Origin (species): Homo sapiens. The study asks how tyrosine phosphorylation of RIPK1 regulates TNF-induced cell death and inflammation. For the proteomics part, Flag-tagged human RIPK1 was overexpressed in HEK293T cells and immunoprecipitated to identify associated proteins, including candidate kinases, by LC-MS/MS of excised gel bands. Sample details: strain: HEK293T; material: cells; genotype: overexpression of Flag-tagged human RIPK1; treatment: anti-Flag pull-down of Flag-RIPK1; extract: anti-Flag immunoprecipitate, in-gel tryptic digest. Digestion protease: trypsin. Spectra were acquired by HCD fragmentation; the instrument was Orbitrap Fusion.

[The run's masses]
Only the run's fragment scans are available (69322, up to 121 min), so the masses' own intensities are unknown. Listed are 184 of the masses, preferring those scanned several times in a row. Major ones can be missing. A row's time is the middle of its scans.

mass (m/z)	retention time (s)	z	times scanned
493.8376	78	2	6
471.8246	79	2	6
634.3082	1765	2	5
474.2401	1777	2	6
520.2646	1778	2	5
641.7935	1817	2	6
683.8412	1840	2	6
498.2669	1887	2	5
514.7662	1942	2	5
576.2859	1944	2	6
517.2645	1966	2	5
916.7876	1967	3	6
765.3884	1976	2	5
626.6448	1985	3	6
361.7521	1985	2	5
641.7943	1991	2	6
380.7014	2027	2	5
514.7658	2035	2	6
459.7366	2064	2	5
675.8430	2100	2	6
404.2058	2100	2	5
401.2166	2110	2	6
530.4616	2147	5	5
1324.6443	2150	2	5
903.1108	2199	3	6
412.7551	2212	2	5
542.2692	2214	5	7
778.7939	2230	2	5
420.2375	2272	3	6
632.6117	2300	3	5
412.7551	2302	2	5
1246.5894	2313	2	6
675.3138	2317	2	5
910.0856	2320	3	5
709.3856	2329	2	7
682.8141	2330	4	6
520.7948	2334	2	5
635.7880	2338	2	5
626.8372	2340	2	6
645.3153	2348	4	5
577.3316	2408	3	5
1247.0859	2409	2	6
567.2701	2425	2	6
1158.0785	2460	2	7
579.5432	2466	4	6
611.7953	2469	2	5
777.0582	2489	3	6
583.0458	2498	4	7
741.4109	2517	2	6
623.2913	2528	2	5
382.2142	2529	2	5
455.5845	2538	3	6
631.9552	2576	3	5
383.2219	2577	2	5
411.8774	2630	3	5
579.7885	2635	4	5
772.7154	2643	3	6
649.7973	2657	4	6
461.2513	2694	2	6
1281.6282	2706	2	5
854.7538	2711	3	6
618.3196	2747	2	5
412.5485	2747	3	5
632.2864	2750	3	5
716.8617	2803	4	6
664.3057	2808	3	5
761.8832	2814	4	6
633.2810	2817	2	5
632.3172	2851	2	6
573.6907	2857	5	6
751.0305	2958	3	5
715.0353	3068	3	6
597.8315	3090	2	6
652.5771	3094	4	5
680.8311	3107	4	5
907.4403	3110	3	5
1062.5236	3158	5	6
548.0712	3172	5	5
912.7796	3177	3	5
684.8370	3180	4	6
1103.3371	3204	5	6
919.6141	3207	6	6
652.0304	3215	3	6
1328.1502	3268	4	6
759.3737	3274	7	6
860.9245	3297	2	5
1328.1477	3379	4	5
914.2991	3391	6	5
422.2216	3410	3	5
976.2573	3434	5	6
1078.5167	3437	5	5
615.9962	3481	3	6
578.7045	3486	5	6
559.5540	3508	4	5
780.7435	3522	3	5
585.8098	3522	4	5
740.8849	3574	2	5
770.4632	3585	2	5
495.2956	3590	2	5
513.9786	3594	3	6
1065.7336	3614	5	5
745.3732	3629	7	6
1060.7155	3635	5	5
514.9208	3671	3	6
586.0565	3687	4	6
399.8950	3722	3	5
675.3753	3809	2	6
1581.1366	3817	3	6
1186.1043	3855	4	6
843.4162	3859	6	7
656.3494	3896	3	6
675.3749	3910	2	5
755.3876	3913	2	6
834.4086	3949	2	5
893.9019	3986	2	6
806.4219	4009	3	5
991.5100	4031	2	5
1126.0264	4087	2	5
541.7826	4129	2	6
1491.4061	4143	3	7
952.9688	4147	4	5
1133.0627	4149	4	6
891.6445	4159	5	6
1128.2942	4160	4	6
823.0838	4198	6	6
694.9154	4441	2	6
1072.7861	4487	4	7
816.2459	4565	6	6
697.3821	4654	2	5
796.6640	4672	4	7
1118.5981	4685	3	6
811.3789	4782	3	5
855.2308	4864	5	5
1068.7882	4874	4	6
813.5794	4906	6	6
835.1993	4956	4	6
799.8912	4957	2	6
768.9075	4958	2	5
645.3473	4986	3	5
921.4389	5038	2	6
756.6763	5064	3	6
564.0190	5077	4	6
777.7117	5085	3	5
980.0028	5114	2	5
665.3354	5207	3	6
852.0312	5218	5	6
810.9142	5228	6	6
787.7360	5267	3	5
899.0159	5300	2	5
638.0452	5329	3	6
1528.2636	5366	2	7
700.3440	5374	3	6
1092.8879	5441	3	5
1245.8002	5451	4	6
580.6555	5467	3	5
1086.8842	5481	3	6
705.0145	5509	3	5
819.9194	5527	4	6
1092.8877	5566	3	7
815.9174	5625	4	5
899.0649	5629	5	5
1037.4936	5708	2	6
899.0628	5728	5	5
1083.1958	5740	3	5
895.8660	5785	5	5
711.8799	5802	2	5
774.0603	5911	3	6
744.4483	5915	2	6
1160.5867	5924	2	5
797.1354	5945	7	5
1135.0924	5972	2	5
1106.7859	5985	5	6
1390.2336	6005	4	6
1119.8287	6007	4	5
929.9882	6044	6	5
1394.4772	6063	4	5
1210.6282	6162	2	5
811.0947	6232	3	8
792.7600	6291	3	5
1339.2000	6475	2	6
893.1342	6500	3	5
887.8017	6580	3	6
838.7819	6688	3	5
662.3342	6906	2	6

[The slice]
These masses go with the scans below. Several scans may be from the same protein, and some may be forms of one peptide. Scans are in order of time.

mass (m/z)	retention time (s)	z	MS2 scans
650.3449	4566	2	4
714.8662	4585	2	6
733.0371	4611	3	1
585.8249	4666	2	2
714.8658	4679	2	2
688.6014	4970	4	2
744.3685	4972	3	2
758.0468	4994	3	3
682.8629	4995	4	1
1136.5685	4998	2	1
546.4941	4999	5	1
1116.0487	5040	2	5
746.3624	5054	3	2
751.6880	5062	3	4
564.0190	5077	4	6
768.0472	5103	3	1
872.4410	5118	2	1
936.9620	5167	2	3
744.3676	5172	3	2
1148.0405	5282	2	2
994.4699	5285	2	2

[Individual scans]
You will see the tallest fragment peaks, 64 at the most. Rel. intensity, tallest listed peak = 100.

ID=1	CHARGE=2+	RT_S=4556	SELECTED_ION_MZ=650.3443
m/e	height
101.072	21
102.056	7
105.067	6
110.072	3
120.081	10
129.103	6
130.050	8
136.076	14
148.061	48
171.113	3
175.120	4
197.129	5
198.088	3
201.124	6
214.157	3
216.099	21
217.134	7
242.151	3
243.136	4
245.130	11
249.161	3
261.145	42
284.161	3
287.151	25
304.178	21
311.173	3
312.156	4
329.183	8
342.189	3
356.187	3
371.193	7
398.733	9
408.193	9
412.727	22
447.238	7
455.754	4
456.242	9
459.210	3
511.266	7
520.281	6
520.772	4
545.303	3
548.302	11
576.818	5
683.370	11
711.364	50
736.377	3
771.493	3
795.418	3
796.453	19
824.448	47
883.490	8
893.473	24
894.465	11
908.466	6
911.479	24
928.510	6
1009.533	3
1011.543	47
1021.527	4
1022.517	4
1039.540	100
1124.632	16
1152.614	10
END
Possible sequences:
#1 FRPFYLSQLE (near certain)
Fragment matches: b8 (1039.54), b5 (711.36), y1 (148.06), b6 (824.45), a8 (1011.54), y2 (261.15), b2-NH3 (287.15), b7-H2O (893.47), b7 (911.48), b6 2+ (412.73), imm. Q (101.07), b2 (304.18), SQ internal (216.10), a6 (796.45), a9 (1124.63), imm. Y (136.08), PF internal (245.13), b4 (548.30), a5 (683.37), b9 (1152.61), imm. F (120.08), PFY internal (408.19), b7 2+ (456.24), y1-H2O (130.05), LSQ internal (329.18), a7 (883.49), PF-CO internal (217.13), b8-H2O 2+ (511.27), b7-H2O 2+ (447.24), y3-H2O (371.19), imm. E (102.06), LS internal (201.12), b9 2+ (576.82), b8-H2O (1021.53), b8-NH3 (1022.52), y2-H2O (243.14), b5 2+ (356.19), QL internal (242.15), SQ-H2O internal (198.09), LSQ-H2O internal (311.17), y4-NH3 (459.21), QL-CO internal (214.16)

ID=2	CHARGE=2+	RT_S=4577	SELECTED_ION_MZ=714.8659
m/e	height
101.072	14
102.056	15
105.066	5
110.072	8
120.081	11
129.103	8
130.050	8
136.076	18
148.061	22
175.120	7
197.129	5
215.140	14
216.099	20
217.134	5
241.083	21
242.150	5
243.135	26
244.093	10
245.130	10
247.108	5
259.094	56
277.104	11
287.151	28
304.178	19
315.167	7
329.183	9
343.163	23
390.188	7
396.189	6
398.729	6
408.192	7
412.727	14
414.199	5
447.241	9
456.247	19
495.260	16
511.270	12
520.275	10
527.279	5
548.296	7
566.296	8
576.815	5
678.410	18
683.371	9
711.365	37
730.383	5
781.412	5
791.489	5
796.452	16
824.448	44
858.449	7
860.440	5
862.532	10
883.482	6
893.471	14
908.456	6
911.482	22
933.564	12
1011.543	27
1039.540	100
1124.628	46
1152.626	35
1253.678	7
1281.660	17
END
Relative to scan 1, the neutral mass is about 129.04 Da heavier. Recurring here: that scan's b6, b6 2+, b7, b7 2+, b8, b9, b9 2+ and y1. Moved by the same mass: scan 1's y2 to 390.19 (y3 here).
Possible sequences:
#1 FRPFYLSQLEE (near certain)
Fragment matches: b8 (1039.54), y2-H2O (259.09), a9 (1124.63), b6 (824.45), b5 (711.37), b9 (1152.63), b2-NH3 (287.15), a8 (1011.54), LE internal (243.14), y1 (148.06), b7 (911.48), SQ internal (216.10), b2 (304.18), b7 2+ (456.25), imm. Y (136.08), b10 (1281.66), a6 (796.45), imm. E (102.06), b7-H2O (893.47), imm. Q (101.07), LE-CO internal (215.14), b6 2+ (412.73), b8-H2O 2+ (511.27), y2 (277.10), imm. F (120.08), b8 2+ (520.28), PF internal (245.13), LSQ internal (329.18), a5 (683.37), b7-H2O 2+ (447.24), y1-H2O (130.05), b4 (548.30), y3 (390.19), a10 (1253.68), PFY internal (408.19), a7 (883.48), PF-CO internal (217.13), b9 2+ (576.82), QL internal (242.15)

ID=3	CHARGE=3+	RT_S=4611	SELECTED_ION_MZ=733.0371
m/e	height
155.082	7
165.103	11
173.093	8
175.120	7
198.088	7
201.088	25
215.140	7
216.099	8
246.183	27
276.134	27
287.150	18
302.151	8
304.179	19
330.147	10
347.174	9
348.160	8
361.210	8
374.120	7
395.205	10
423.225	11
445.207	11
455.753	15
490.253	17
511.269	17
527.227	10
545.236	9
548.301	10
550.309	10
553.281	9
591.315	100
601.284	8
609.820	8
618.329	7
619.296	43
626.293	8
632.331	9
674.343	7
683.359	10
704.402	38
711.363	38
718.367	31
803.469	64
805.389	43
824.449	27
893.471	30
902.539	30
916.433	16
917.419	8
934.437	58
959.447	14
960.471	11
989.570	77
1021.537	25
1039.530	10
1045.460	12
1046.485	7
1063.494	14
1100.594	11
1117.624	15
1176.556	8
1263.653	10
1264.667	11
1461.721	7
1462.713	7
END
Relative to scan 2, this peptide measures about 768.37 Da heavier. The peaks in common include that scan's b2, b4, b5 and b6.
Possible sequences:
#1 FRPFYLS(-h2o)QLEESVEEDVK (very likely)
Fragment matches: y8 (934.44), y7 (805.39), y5 (619.30), b5 (711.36), y6 (718.37), b7 (893.47), b6 (824.45), y2 (246.18), b8 (1021.54), b2 (304.18), b2-NH3 (287.15), b8 2+ (511.27), y4 (490.25), y8-H2O (916.43), y9 (1063.49), y9-H2O (1045.46), b10 13C (1264.67), b10 (1263.65), b4 (548.30), b10 2+ (632.33), y8-NH3 (917.42), y3 (361.21), y10 (1176.56), y5-H2O (601.28), b12-NH3 (1462.71), b12-H2O (1461.72), S(-h2o)Q internal (198.09), EED internal (374.12)

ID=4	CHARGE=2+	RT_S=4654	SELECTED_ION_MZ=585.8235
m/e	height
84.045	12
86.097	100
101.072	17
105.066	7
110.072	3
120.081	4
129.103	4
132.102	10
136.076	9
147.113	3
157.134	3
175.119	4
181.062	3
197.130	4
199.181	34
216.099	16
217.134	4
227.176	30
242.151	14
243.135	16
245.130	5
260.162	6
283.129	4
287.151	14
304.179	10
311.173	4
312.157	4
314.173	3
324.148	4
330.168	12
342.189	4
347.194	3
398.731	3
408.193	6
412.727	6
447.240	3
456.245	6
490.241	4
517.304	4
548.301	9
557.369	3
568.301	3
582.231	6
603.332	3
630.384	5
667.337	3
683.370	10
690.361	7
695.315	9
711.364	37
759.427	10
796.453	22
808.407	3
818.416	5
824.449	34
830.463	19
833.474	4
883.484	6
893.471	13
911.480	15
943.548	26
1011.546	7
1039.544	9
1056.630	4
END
Relative to scan 1, this peptide measures about 129.04 Da lighter. The peaks in common include scan 1's b2, b4, b5, b6, b6 2+, b7, b7 2+ and b8. Shifted by that mass: that scan's y2 to 132.10 (y1 here).
Possible sequences:
#1 FRPFYLSQL (near certain)
Fragment matches: imm. L/I (86.10), b5 (711.36), b6 (824.45), a6 (796.45), imm. Q (101.07), y2-NH3 (243.14), SQ internal (216.10), b7 (911.48), b2-NH3 (287.15), y2-H2O (242.15), b7-H2O (893.47), y3-NH3 (330.17), imm. Q-NH3 (84.05), b2 (304.18), a5 (683.37), y1 (132.10), imm. Y (136.08), b8 (1039.54), b4 (548.30), a8 (1011.55), a7 (883.48), PFY internal (408.19), b7 2+ (456.25), b6 2+ (412.73), y2 (260.16), PF internal (245.13), imm. F (120.08), PF-CO internal (217.13), b7-H2O 2+ (447.24), y3 (347.19)

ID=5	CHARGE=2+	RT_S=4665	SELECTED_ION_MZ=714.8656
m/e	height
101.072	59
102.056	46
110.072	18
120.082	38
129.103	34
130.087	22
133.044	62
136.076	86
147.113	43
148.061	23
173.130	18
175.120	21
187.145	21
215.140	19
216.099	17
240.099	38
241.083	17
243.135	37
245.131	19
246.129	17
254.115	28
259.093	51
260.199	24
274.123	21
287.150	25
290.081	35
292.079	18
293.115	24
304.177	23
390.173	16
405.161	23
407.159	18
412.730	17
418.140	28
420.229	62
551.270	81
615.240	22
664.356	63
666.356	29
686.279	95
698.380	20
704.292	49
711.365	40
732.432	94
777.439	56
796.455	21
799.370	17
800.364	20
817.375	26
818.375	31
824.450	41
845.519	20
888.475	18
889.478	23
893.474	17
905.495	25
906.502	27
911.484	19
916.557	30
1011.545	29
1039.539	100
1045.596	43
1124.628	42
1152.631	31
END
The same precursor as scan 2. Recurring here: that scan's b2, b5, b6, b6 2+, b7, b8, b9 and y1.
Possible sequences:
#1 FRPFYLSQLEE (near certain)
Fragment matches: b8 (1039.54), imm. Y (136.08), imm. Q (101.07), y2-H2O (259.09), imm. E (102.06), a9 (1124.63), b6 (824.45), b5 (711.37), imm. F (120.08), b9 (1152.63), a8 (1011.55), b2-NH3 (287.15), y1 (148.06), b2 (304.18), a6 (796.46), b7 (911.48), b6 2+ (412.73), b7-H2O (893.47)

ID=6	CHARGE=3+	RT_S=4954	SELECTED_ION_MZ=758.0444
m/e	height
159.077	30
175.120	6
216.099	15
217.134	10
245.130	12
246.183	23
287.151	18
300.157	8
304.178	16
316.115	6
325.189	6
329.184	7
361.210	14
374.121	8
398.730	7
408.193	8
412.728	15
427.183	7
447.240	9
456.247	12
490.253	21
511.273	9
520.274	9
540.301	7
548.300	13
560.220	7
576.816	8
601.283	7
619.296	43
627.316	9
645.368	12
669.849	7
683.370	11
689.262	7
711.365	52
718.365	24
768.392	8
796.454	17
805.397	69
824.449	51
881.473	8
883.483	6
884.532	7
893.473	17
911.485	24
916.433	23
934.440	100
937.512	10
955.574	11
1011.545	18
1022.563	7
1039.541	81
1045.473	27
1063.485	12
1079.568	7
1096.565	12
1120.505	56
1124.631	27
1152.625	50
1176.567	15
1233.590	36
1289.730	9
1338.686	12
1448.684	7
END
Relative to scan 3, the neutral mass is about 75.02 Da heavier. Recurring here: scan 3's b6, y2, y3, y4, y5, y6, y7 and y8. Moved by the same mass, divided by the ion's charge: that scan's b10 to 1338.69, b10 2+ to 669.85.
Possible sequences:
#1 FRPFYLSQLE(cam)ESVEEDVK (very likely)
Fragment matches: y8 (934.44), b8 (1039.54), y7 (805.40), y9 (1120.51), b5 (711.37), b6 (824.45), b9 (1152.63), y5 (619.30), y10 (1233.59), a9 (1124.63), b7 (911.49), y6 (718.37), y2 (246.18), y8-H2O (916.43), y4 (490.25), a8 (1011.55), b2-NH3 (287.15), b7-H2O (893.47), a6 (796.45), b2 (304.18), b6 2+ (412.73), SQ internal (216.10), y3 (361.21), b4 (548.30), PF internal (245.13), b7 2+ (456.25), b10 (1338.69), a5 (683.37), PF-CO internal (217.13), b8-H2O 2+ (511.27), b8 2+ (520.27), b7-H2O 2+ (447.24), b9 2+ (576.82), EED internal (374.12), LE(cam) internal (300.16), PFY internal (408.19), b10 2+ (669.85), y5-H2O (601.28), LSQ internal (329.18), y12 (1448.68), a7 (883.48), E(cam)E internal (316.12)

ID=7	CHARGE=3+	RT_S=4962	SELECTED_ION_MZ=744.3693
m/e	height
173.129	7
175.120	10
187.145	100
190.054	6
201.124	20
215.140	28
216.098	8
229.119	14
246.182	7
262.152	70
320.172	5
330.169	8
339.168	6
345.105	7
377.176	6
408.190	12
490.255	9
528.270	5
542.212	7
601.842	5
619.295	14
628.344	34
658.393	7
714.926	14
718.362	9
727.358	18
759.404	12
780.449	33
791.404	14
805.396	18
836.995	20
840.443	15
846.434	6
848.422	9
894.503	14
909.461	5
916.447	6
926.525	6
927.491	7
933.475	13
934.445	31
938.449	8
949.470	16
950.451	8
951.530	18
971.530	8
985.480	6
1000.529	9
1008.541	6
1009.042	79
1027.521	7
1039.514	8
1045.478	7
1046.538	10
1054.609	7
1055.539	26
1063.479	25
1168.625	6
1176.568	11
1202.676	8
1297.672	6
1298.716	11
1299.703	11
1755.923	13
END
Possible sequences:
#1 FRP(ox)FYLSQLEESVEEDVK (toss-up)
Fragment matches: y8 (934.45), b8 (1055.54), y9 (1063.48), y7 (805.40), b5 (727.36), b6 (840.44), y5 (619.30), y10 (1176.57), y6 (718.36), y4 (490.26), y2 (246.18), y9-H2O (1045.48), b10 (1297.67), b9 (1168.63), b7-H2O (909.46), b8 2+ (528.27)

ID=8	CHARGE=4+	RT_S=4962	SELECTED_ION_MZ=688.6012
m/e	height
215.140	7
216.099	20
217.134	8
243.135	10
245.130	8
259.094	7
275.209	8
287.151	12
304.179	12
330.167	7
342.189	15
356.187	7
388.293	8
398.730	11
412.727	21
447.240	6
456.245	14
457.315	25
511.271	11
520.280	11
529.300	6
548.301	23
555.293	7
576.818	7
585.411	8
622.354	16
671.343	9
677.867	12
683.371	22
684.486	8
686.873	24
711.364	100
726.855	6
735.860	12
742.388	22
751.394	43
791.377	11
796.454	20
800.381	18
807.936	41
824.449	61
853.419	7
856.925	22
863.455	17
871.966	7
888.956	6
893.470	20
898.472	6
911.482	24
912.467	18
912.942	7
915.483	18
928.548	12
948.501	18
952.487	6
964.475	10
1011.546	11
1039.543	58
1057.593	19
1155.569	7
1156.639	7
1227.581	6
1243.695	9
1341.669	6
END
Compared with scan 6, this peptide measures about 479.26 Da heavier. Shared peaks include scan 6's b5, b6, b6 2+, b7, b7 2+, b8, b8 2+ and b9 2+.
Possible sequences:
#1 FRPFYLSQLEESVEEDVKS(ph)LKK (near certain)
Fragment matches: b5 (711.36), b6 (824.45), b8 (1039.54), y13-H3PO4 2+ (751.39), y14-H3PO4 2+ (807.94), y4-H3PO4 (457.32), b7 (911.48), y12-H3PO4 2+ (686.87), b4 (548.30), y14 2+ (856.93), a5 (683.37), b6 2+ (412.73), b7-H2O (893.47), SQ internal (216.10), a6 (796.45), y9-H3PO4 (1057.59), y16-H3PO4 2+ (915.48), y13 2+ (800.38), y11-H3PO4 2+ (622.35), b7 2+ (456.25), y12 2+ (735.86), b2 (304.18), b2-NH3 (287.15), y8-H3PO4 (928.55), y13-H2O 2+ (791.38), b8 2+ (520.28), a8 (1011.55), b8-H2O 2+ (511.27), y16 2+ (964.48), LE internal (243.14), y11-H3PO4 (1243.70), y11 2+ (671.34), y3 (388.29), PF-CO internal (217.13), PF internal (245.13), y5-H3PO4 (585.41), y6-H3PO4 (684.49), y2 (275.21), LE-CO internal (215.14), b9 2+ (576.82), y9 (1155.57), b5 2+ (356.19), y15-H3PO4 2+ (871.97), y4 (555.29), EE internal (259.09), y11 (1341.67), y12-H2O 2+ (726.86), b7-H2O 2+ (447.24), y9-H3PO4 2+ (529.30)

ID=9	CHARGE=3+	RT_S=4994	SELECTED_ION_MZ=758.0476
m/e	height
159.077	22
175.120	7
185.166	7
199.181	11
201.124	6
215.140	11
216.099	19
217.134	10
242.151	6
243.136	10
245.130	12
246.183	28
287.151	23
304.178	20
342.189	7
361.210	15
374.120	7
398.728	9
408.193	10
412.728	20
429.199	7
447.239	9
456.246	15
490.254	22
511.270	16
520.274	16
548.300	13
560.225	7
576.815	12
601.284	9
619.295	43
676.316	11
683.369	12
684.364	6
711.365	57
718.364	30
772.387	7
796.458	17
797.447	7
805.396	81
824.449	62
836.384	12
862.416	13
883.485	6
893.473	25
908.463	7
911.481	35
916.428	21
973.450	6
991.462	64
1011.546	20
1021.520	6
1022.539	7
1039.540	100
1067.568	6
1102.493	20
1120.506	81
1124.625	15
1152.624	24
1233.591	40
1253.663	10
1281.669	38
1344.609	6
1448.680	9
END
Same precursor as scan 6. A modification may sit on another residue here, which would move the fragments between the two sites. The peaks in common include that scan's y3, y4, y5, y6, y7, y9, y10 and y12.
Possible sequences:
#1 FRPFYLSQLEE(cam)SVEEDVK (likely)
Fragment matches: b8 (1039.54), y7 (805.40), y9 (1120.51), y8 (991.46), b6 (824.45), b5 (711.37), y5 (619.30), y10 (1233.59), b10 (1281.67), b7 (911.48), y6 (718.36), y2 (246.18), b7-H2O (893.47), b9 (1152.62), b2-NH3 (287.15), y4 (490.25), b2 (304.18), a8 (1011.55), b6 2+ (412.73), y9-H2O (1102.49), SQ internal (216.10), a6 (796.46), b8-H2O 2+ (511.27), b8 2+ (520.27), a9 (1124.63), b7 2+ (456.25), y3 (361.21), b4 (548.30), a5 (683.37), b9 2+ (576.82), PF internal (245.13), LE-CO internal (215.14), LE internal (243.14), PF-CO internal (217.13), PFY internal (408.19), b7-H2O 2+ (447.24), y5-H2O (601.28), y12 (1448.68), y13-H2O 2+ (772.39), LEE(cam) internal (429.20), EED internal (374.12), LS internal (201.12), QL internal (242.15), a7 (883.49), y8-H2O (973.45), b8-H2O (1021.52)

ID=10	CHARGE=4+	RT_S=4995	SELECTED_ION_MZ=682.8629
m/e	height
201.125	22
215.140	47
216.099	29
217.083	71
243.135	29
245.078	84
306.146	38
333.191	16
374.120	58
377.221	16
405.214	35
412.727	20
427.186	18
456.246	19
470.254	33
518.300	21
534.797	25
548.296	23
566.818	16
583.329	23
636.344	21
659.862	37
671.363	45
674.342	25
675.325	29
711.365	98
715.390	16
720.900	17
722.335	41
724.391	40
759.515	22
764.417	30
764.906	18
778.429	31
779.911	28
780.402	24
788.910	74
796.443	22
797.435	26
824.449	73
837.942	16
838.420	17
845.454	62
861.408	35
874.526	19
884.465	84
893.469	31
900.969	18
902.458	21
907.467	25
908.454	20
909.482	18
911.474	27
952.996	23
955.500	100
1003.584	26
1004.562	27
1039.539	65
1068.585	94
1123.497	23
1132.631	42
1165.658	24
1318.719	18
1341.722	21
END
Possible sequences:
#1 FRPFYLSQLEESVEEDVK(cam)SLKK (toss-up)
#2 FRPFYLSQLEESVEEDVKSLK(cam)K (long shot)
Fragment matches for the first candidate: b5 (711.37), y13 2+ (788.91), b6 (824.45), b8 (1039.54), y14 2+ (845.45), EED internal (374.12), y9 (1132.63), y12 2+ (724.39), y11 2+ (659.86), b7-H2O (893.47), y13-H2O 2+ (779.91), b7 (911.47), y8 (1003.58), y13-NH3 2+ (780.40), y16 2+ (953.00), b4 (548.30), y6 (759.52), b6 2+ (412.73), y7 (874.53), b7 2+ (456.25), y15-NH3 2+ (900.97), y11 (1318.72), y15 2+ (909.48), y12-H2O 2+ (715.39), y9 2+ (566.82)

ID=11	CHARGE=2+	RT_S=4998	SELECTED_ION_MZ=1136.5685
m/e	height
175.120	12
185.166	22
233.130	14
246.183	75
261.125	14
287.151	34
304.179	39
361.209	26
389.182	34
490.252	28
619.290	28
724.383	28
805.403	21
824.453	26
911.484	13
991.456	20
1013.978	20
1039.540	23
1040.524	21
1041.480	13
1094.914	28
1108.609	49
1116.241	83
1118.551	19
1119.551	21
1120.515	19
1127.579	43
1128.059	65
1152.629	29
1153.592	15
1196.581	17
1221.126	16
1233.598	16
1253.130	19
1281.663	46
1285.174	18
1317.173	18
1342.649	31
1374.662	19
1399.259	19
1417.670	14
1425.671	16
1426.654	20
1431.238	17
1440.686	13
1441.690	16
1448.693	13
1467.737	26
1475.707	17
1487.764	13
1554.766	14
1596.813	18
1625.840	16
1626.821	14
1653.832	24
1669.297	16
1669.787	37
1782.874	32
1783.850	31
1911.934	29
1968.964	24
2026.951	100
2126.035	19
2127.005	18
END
Same neutral mass as scan 6, in a different charge state. A modification may sit on another residue here, which would move the fragments between the two sites. The peaks in common include that scan's y2, y3, y4, y5, y7, y9, y10 and y12.
Possible sequences:
#1 FRPFYLSQLEE(cam)SVEEDVK (very likely)
Fragment matches: b16 (2026.95), y2 (246.18), prec-NH3 2+ (1128.06), b10 (1281.66), prec-H2O 2+ (1127.58), b2 (304.18), b2-NH3 (287.15), b14 (1782.87), b9 (1152.63), b15 (1911.93), y4 (490.25), y5 (619.29), b11 (1467.74), y3 (361.21), b6 (824.45), b13 (1653.83), y16 (1968.96), b8 (1039.54), y7 (805.40), b16 2+ (1013.98), y8 (991.46), y9 (1120.52), b17 (2126.04), y10 (1233.60), a13 (1625.84), b12 (1554.77), b7 (911.48), y12 (1448.69)

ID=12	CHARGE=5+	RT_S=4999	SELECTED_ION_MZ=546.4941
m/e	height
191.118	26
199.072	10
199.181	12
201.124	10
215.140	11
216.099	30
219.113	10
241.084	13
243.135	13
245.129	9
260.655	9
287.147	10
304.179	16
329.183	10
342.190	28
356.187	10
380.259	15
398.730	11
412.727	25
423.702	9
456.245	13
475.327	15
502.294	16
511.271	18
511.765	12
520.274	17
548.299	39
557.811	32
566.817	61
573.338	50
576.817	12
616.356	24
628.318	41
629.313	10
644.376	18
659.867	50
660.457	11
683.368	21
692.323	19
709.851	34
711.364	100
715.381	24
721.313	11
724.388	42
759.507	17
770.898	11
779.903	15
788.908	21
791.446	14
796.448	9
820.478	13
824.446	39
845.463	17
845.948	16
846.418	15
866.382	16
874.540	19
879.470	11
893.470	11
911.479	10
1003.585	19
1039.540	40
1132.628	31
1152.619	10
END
Compared with scan 8, the neutral mass is about 22.94 Da lighter. The peaks in common include scan 8's b5 2+, b6, b6 2+, b7, b7 2+, b8, b8 2+ and b9 2+. Shifted by that mass, divided by the ion's charge: scan 8's y9 to 1132.63, y11 2+ to 659.87, y12 2+ to 724.39, y13 2+ to 788.91, y14 2+ to 845.46.
Possible sequences:
#1 FRPFYLSQLEESVEEDVK(cam)SLKK (likely)
Fragment matches: b5 (711.36), y9 2+ (566.82), y11 2+ (659.87), y12 2+ (724.39), b8 (1039.54), b4 (548.30), b6 (824.45), y9-H2O 2+ (557.81), y9 (1132.63), SQ internal (216.10), b6 2+ (412.73), y10 2+ (616.36), y12-H2O 2+ (715.38), y13 2+ (788.91), a5 (683.37), y8 (1003.59), y7 (874.54), b8-H2O 2+ (511.27), y6 (759.51), b8 2+ (520.27), y14 2+ (845.46), y8 2+ (502.29), b2 (304.18), y6 2+ (380.26), y4 (475.33), y13-H2O 2+ (779.90), LE internal (243.14), b7 2+ (456.25), b9 2+ (576.82), b8-NH3 2+ (511.77), b7-H2O (893.47), LE-CO internal (215.14), b2-NH3 (287.15), LSQ internal (329.18), b5 2+ (356.19), LS internal (201.12), b9 (1152.62), b7 (911.48), PF internal (245.13)

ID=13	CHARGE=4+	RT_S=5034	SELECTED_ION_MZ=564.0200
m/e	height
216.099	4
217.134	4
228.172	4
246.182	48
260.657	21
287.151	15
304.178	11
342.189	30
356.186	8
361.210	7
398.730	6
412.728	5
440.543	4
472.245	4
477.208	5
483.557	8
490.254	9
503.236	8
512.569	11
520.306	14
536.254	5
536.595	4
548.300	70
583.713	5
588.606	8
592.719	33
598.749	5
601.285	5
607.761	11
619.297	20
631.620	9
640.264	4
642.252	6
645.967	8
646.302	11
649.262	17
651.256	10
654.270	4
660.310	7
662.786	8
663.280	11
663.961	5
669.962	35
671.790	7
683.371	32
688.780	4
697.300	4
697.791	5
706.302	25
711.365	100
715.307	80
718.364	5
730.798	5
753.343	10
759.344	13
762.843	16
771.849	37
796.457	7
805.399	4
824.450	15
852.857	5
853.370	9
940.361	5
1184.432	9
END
Compared with scan 6, this peptide measures about 19.06 Da lighter. The peaks in common include scan 6's b6, b6 2+, y2, y3, y4, y5, y6 and y7. Moved by the same mass, divided by the ion's charge: scan 6's b10 2+ to 660.31.
Possible sequences:
#1 FRPFYLSQLEESVEEDVK + a potassium ion in place of a proton (+37.956 Da) (site open) (very likely)
Fragment matches: b5 (711.37), y12 2+ (715.31), b4 (548.30), y2 (246.18), y13 2+ (771.85), a5 (683.37), y12-H2O 2+ (706.30), y5 (619.30), y13-H2O 2+ (762.84), b2-NH3 (287.15), b6 (824.45), a4 (520.31), b12-H2O 2+ (759.34), b2 (304.18), y11-NH3 2+ (663.28), y10 2+ (607.76), y4 (490.25), b5 2+ (356.19), y11-H2O 2+ (662.79), y11 2+ (671.79), a6 (796.46), b10 2+ (660.31), y3 (361.21), y5-H2O (601.29), b6 2+ (412.73), y6 (718.36), y2-H2O (228.17), SQ internal (216.10), y4-H2O (472.25), y7 (805.40)

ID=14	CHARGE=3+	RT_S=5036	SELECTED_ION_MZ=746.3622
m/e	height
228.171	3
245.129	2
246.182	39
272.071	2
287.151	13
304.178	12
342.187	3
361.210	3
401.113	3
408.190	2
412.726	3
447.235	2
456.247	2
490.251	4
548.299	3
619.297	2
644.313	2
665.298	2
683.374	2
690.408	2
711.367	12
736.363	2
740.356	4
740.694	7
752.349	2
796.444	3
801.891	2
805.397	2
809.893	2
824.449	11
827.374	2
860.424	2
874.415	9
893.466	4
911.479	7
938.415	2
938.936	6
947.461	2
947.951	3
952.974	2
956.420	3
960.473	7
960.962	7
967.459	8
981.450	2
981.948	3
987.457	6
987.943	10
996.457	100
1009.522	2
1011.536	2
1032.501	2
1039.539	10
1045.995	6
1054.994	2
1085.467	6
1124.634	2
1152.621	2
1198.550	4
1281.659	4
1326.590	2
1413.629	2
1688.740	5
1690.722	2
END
Against scan 6, the neutral mass is about 35.05 Da lighter. Recurring here: scan 6's b7 2+, b8, b9, y2, y3, y4, y5 and y7. Shifted by that mass: scan 6's y9 to 1085.47, y10 to 1198.55, y12 to 1413.63.
Possible sequences:
#1 FRPFYLSQLEESVEEDVK and a sodium ion in place of a proton (+21.982 Da), position not fixed by the fragments (very likely)
Fragment matches: b16 2+ (996.46), y2 (246.18), b2-NH3 (287.15), b5 (711.37), b2 (304.18), b6 (824.45), b8 (1039.54), b16-NH3 2+ (987.94), b14 2+ (874.42), y16 2+ (967.46), prec-NH3 3+ (740.69), b7 (911.48), b16-H2O 2+ (987.46), b15 2+ (938.94), b17 2+ (1046.00), y9 (1085.47), b10 (1281.66), y10 (1198.55), prec-H2O 3+ (740.36), b7-H2O (893.47), y4 (490.25), b4 (548.30), y3 (361.21), y2-H2O (228.17), y8 (956.42), b6 2+ (412.73), b7 2+ (456.25), y7 (805.40), y5 (619.30), b9 (1152.62), b13 2+ (809.89), PF internal (245.13), y12 (1413.63), y8-H2O (938.42), y11 (1326.59), b7-H2O 2+ (447.24), a9 (1124.63)

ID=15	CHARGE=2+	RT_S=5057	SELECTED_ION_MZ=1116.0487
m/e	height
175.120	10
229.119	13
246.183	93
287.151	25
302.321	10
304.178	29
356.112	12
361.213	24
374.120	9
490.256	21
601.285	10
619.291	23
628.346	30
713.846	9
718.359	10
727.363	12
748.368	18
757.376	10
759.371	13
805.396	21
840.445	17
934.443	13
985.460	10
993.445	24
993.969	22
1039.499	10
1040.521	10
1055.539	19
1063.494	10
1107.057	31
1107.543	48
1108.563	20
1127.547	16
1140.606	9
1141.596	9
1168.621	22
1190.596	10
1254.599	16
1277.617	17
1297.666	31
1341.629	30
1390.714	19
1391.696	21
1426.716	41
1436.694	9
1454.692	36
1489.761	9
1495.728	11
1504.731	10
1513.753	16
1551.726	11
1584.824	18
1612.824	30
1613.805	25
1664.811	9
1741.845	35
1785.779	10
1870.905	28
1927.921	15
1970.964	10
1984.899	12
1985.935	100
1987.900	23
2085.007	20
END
Against scan 6, this peptide measures about 41.03 Da lighter. Recurring here: scan 6's b2, y2, y3, y4, y5, y6, y7 and y8. Moved by the same mass: that scan's b10 to 1297.67.
Possible sequences:
#1 FRP(ox)FYLSQLEESVEEDVK (likely)
Fragment matches: b16 (1985.94), y2 (246.18), prec-NH3 2+ (1107.54), b11 (1426.72), b14 (1741.85), prec-H2O 2+ (1107.06), b10 (1297.67), b13 (1612.82), b2 (304.18), b15 (1870.91), b2-NH3 (287.15), b16 2+ (993.45), y3 (361.21), y5 (619.29), b9 (1168.62), y4 (490.26), y7 (805.40), b17 (2085.01), b8 (1055.54), a13 (1584.82), b12-H2O 2+ (748.37), b6 (840.45), b12 (1513.75), y16 (1927.92), VE internal (229.12), y8 (934.44), EED-H2O internal (356.11), b5 (727.36), b12-H2O (1495.73), y6 (718.36), b12 2+ (757.38), y9 (1063.49), y5-H2O (601.29), y13 (1504.73), b11 2+ (713.85), EED internal (374.12)

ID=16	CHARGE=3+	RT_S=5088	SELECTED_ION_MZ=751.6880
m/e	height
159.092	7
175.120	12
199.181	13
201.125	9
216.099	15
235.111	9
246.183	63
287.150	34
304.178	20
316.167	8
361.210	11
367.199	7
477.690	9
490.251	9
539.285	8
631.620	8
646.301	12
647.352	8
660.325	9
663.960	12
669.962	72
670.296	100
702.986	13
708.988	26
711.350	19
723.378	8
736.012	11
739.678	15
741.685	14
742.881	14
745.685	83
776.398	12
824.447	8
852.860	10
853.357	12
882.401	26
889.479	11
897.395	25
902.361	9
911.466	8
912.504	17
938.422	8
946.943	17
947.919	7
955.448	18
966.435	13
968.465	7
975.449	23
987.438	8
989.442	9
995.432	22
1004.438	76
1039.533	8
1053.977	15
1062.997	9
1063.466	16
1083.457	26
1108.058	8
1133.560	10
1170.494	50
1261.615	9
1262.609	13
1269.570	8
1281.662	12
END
Compared with scan 6, the neutral mass is about 19.07 Da lighter. Shared peaks include scan 6's b2, b6, b7, b8, y2, y3 and y4.
Possible sequences:
#1 FRPFYLSQLEESVEEDVK, carrying a calcium ion in place of two protons (+37.947 Da) at an undetermined site (very likely)
Fragment matches: prec-H2O 3+ (745.69), b16 2+ (1004.44), y2 (246.18), b2-NH3 (287.15), b14 2+ (882.40), y16 2+ (975.45), b16-H2O 2+ (995.43), b2 (304.18), b17 2+ (1053.98), y16-H2O 2+ (966.44), b10 (1281.66), y3 (361.21), y4 (490.25), y8-H2O 2+ (477.69), b7 (911.47), b8 (1039.53), b6 (824.45), b15-NH3 2+ (938.42)

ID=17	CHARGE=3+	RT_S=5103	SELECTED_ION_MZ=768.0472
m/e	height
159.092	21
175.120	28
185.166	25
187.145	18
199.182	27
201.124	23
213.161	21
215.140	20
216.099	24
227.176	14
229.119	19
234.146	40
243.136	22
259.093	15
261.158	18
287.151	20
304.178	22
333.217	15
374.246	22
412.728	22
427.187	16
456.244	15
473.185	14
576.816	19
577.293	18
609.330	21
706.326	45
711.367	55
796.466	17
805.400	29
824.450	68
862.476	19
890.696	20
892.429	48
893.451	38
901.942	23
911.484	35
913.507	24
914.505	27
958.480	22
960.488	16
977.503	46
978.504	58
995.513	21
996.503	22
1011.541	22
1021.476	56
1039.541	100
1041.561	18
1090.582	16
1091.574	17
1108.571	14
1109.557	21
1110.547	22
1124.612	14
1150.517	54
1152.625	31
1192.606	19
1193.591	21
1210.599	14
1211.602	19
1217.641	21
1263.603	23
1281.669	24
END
Compared with scan 11, this peptide measures about 30.00 Da heavier. The peaks in common include scan 11's b2, b6, b7, b8, b9 and b10. Moved by the same mass: that scan's y8 to 1021.48 (y9 here), y9 to 1150.52 (y10 here), y10 to 1263.60 (y11 here).
Possible sequences:
#1 FRPFYLSQLEESVEEDVKS (near certain)
Fragment matches: b8 (1039.54), b6 (824.45), y9 (1021.48), b5 (711.37), y10 (1150.52), y8 (892.43), y6 (706.33), y2 (234.15), b7 (911.48), b9 (1152.63), y7 (805.40), SQ internal (216.10), b10 (1281.67), y11 (1263.60), LS internal (201.12), LE internal (243.14), b6 2+ (412.73), b2 (304.18), a8 (1011.54), b2-NH3 (287.15), LE-CO internal (215.14), b9 2+ (576.82), VE internal (229.12), EE internal (259.09), b7 2+ (456.24), y3 (333.22)

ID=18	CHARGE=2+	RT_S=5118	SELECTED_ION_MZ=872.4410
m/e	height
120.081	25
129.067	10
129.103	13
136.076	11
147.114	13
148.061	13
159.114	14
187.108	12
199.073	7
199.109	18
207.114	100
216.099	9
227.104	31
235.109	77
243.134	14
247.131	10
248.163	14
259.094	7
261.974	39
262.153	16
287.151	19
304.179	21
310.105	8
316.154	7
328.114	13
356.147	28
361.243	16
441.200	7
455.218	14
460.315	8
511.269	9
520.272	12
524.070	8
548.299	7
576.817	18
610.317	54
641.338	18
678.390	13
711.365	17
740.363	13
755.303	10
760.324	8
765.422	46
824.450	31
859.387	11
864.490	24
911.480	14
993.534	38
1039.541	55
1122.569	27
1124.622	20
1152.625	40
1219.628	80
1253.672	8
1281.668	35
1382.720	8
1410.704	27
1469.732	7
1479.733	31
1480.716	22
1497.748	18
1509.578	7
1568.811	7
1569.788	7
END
Compared with scan 2, this peptide measures about 315.15 Da heavier. Recurring here: that scan's b6, b7, b8, b8 2+, b9, b9 2+, b10 and y1.
Possible sequences:
#1 FRPFYLSQLEESVE (near certain)
Fragment matches: b8 (1039.54), b9 (1152.63), b10 (1281.67), b6 (824.45), b12-H2O (1479.73), b11 (1410.70), imm. F (120.08), b12-NH3 (1480.72), b2 (304.18), b2-NH3 (287.15), b10 2+ (641.34), b12 (1497.75), b9 2+ (576.82), b5 (711.37), b7 (911.48), b12-H2O 2+ (740.36), y1 (148.06), b8 2+ (520.27), imm. Y (136.08), y2 (247.13), b8-H2O 2+ (511.27), a11 (1382.72), a10 (1253.67), b4 (548.30), y3-H2O (316.15)

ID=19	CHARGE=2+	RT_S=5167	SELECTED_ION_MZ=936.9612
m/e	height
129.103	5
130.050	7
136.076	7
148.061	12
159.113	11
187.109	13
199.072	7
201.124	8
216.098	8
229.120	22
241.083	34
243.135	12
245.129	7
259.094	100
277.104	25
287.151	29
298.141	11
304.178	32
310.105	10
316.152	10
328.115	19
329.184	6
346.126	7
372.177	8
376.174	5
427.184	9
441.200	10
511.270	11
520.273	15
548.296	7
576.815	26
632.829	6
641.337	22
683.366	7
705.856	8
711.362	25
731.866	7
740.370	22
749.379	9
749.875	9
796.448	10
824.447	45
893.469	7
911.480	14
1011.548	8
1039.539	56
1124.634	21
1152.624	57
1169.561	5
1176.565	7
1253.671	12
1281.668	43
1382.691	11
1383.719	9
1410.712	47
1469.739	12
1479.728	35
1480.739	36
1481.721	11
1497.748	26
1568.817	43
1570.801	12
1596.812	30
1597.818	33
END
Relative to scan 18, this peptide measures about 129.04 Da heavier. Recurring here: scan 18's b8 2+, b9, b9 2+, b10, b10 2+, b11, b12 and y1. Shifted by that mass: scan 18's y2 to 376.17 (y3 here).
Possible sequences:
#1 FRPFYLSQLEESVEE (near certain)
Fragment matches: y2-H2O (259.09), b9 (1152.62), b8 (1039.54), b11 (1410.71), b6 (824.45), b10 (1281.67), a13 (1568.82), b12-H2O 13C (1480.74), b12-H2O (1479.73), b13 13C (1597.82), b2 (304.18), b13 (1596.81), b2-NH3 (287.15), b9 2+ (576.82), b12 (1497.75), b5 (711.36), y2 (277.10), VE internal (229.12), b12-H2O 2+ (740.37), b10 2+ (641.34), a9 (1124.63), EES-H2O internal (328.12), b8 2+ (520.27), b7 (911.48), SV internal (187.11), LE internal (243.14), a10 (1253.67), y1 (148.06), a12 (1469.74), b8-H2O 2+ (511.27), ESV-H2O internal (298.14), SV-CO internal (159.11), a6 (796.45), ESV internal (316.15), b12 2+ 13C (749.88), b12 2+ (749.38), a8 (1011.55), LS internal (201.12), b11 2+ (705.86), SQ internal (216.10), LEE internal (372.18), a5 (683.37), EES internal (346.13), b4 (548.30), y1-H2O (130.05), b7-H2O (893.47), imm. Y (136.08), PF internal (245.13), LSQ internal (329.18), b10-NH3 2+ (632.83), y3 (376.17)

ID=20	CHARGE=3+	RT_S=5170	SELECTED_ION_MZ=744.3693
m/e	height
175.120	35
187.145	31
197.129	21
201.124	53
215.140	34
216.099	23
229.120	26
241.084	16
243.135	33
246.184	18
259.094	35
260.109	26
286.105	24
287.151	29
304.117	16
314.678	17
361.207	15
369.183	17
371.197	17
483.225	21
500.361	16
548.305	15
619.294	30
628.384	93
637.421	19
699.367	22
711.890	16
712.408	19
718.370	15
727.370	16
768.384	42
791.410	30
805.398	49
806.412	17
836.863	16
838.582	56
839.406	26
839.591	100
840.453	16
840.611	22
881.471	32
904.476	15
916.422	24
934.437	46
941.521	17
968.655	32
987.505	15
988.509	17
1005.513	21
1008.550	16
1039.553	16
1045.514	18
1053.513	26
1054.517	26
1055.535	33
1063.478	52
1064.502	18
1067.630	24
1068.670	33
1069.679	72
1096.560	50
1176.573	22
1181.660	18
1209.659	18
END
Relative to scan 6, this peptide measures about 41.03 Da lighter. Recurring here: scan 6's y2, y3, y5, y6, y7 and y8.
Possible sequences:
#1 FRP(ox)FYLSQLEESVEEDVK (toss-up)
Fragment matches: y9 (1063.48), y7 (805.40), y8 (934.44), b8 (1055.54), y5 (619.29), b2-NH3 (287.15), y8-H2O (916.42), y10 (1176.57), a5 (699.37), y2 (246.18), QLE internal (371.20), b5 (727.37), b6 (840.45), y6 (718.37), y3 (361.21)

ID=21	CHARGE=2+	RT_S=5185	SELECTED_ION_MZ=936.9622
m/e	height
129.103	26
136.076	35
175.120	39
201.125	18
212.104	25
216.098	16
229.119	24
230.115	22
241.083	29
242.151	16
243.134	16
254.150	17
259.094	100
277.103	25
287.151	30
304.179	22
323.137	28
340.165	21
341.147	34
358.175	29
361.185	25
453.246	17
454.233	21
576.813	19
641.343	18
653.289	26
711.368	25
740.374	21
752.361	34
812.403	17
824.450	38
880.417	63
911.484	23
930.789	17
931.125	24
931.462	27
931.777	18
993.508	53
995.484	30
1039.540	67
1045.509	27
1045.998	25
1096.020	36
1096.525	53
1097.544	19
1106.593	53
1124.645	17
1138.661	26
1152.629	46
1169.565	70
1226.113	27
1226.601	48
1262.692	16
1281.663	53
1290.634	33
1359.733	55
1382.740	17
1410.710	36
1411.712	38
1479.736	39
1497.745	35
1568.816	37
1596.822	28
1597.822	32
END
Same precursor as scan 19 and at about the same time. Recurring here: that scan's b9, b9 2+, b10, b10 2+, b11, b12, b13 and y2.
Possible sequences:
#1 FRPFYLSQLEESVEE (near certain)
Fragment matches: y2-H2O (259.09), b8 (1039.54), b10 (1281.66), b9 (1152.63), b12-H2O (1479.74), b6 (824.45), b11 13C (1411.71), a13 (1568.82), b11 (1410.71), imm. Y (136.08), b12 (1497.75), b13 13C (1597.82), b2-NH3 (287.15), b13 (1596.82), b5 (711.37), y2 (277.10), b7 (911.48), b2 (304.18), b12-H2O 2+ (740.37), b9 2+ (576.81), b10 2+ (641.34)

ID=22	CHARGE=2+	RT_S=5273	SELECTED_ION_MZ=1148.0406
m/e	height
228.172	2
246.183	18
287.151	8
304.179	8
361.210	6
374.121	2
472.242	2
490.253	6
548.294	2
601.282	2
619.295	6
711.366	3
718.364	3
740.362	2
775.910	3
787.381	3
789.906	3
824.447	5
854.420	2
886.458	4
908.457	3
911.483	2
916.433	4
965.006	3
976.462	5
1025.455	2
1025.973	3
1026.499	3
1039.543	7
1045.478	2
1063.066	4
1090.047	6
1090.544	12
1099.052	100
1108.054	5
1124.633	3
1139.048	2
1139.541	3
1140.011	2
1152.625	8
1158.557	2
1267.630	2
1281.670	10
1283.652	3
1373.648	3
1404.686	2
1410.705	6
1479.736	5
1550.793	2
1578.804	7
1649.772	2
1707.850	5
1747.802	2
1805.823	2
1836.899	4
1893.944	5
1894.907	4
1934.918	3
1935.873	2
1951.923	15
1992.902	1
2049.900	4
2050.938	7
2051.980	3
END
Compared with scan 11, the neutral mass is about 22.94 Da heavier. Shared peaks include scan 11's b7, b8, b9, b10, y2, y3, y4 and y5. Moved by the same mass, divided by the ion's charge: scan 11's b14 to 1805.82, b16 to 2049.90, b16 2+ to 1025.46.
Possible sequences:
#1 FRPFYLSQLEES(ph)VEEDVK (near certain)
Fragment matches: prec-H3PO4 2+ (1099.05), y2 (246.18), b16-H3PO4 (1951.92), b10 (1281.67), b2 (304.18), b9 (1152.63), b2-NH3 (287.15), b13-H3PO4 (1578.80), b8 (1039.54), b11 (1410.71), y4 (490.25), y5 (619.30), y3 (361.21), b6 (824.45), b14-H3PO4 (1707.85), b12-H3PO4 (1479.74), b16-H3PO4 2+ (976.46), b15-H3PO4 (1836.90), b16 (2049.90), y8-H3PO4 (916.43), y6 (718.36), y7-H3PO4 (787.38), b5 (711.37), y12-H3PO4 (1373.65), a9 (1124.63), b13-H3PO4 2+ (789.91), b7 (911.48), y9-H3PO4 (1045.48), y10-H3PO4 (1158.56), b14-H3PO4 2+ (854.42), b14 (1805.82), y4-H2O (472.24), b16 2+ (1025.46), y2-H2O (228.17), y5-H2O (601.28), b12-H3PO4 2+ (740.36), b4 (548.29), EED internal (374.12)

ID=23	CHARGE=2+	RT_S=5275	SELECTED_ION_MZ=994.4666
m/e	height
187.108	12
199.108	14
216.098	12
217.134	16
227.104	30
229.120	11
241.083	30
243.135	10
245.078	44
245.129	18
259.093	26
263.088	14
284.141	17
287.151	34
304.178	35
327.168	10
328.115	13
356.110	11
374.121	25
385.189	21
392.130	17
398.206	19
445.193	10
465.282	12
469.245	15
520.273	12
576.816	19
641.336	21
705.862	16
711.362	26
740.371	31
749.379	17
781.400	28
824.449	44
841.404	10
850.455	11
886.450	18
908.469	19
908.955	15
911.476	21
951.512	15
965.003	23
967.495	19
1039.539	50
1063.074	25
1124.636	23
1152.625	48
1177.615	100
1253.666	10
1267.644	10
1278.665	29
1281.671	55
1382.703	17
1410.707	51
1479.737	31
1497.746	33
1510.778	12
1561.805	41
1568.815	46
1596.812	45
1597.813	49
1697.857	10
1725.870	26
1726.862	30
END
Relative to scan 21, the neutral mass is about 115.01 Da heavier. Shared peaks include that scan's b8, b9, b9 2+, b10, b10 2+, b11, b12 and b13.
Possible sequences:
#1 FRPFYLSQLEESVEED (near certain)
Fragment matches: b10 (1281.67), b11 (1410.71), b8 (1039.54), b13 13C (1597.81), b9 (1152.63), a13 (1568.82), b13 (1596.81), y2-H2O (245.08), b6 (824.45), b2 (304.18), b2-NH3 (287.15), b12 (1497.75), b12-H2O 2+ (740.37), b12-H2O (1479.74), EE-H2O internal (241.08), b14 13C (1726.86), EE internal (259.09), b14 (1725.87), b5 (711.36), y3-H2O (374.12), a9 (1124.64), b7 (911.48), b10 2+ (641.34), b9 2+ (576.82), PF internal (245.13), b12 2+ (749.38), y3 (392.13), b11 2+ (705.86), PF-CO internal (217.13), y2 (263.09), SQ internal (216.10), b8 2+ (520.27), SV internal (187.11), VE internal (229.12), a10 (1253.67), EESV internal (445.19), a14 (1697.86), LE internal (243.14)

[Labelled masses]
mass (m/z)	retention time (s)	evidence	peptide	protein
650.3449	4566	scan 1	FRPFYLSQLE	RIPK1
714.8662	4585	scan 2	FRPFYLSQLEE	RIPK1
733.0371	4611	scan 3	FRPFYLS(-h2o)QLEESVEEDVK	RIPK1
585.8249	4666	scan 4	FRPFYLSQL	RIPK1
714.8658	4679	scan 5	FRPFYLSQLEE	RIPK1
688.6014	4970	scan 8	FRPFYLSQLEESVEEDVKS(ph)LKK	RIPK1
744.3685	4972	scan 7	FRP(ox)FYLSQLEESVEEDVK (only a guess)	RIPK1, if the peptide is right
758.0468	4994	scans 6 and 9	FRPFYLSQLE(cam)ESVEEDVK	RIPK1
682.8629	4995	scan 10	FRPFYLSQLEESVEEDVK(cam)SLKK (only a guess)	RIPK1, if the peptide is right
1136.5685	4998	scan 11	FRPFYLSQLEE(cam)SVEEDVK	RIPK1
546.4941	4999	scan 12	FRPFYLSQLEESVEEDVK(cam)SLKK (uncertain)	RIPK1, if the peptide is right
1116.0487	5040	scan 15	FRP(ox)FYLSQLEESVEEDVK (uncertain)	RIPK1, if the peptide is right
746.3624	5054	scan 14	FRPFYLSQLEESVEEDVK with a sodium ion in place of a proton (+21.982 Da); the site is not settled	RIPK1
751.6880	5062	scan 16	FRPFYLSQLEESVEEDVK with a calcium ion in place of two protons (+37.947 Da) (unlocalised)	RIPK1
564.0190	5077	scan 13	FRPFYLSQLEESVEEDVK + a potassium ion in place of a proton (+37.956 Da) (site open)	RIPK1
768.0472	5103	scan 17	FRPFYLSQLEESVEEDVKS	RIPK1
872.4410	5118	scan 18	FRPFYLSQLEESVE	RIPK1
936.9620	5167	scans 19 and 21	FRPFYLSQLEESVEE	RIPK1
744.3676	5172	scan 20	FRP(ox)FYLSQLEESVEEDVK (uncertain)	RIPK1, if the peptide is right
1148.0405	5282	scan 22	FRPFYLSQLEES(ph)VEEDVK	RIPK1
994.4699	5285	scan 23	FRPFYLSQLEESVEED	RIPK1

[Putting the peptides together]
- Scans 1, 2, 3, 4, 5, 6, 8, 11, 13, 14, 16, 17, 18, 19, 21, 22 and 23: 9 peptides of Receptor-interacting serine/threonine-protein kinase 1 (RIPK1, Q13546). These scans cover residues 285-306 of its 671 residues. Scans 7, 9, 10, 12, 15 and 20 may belong here too.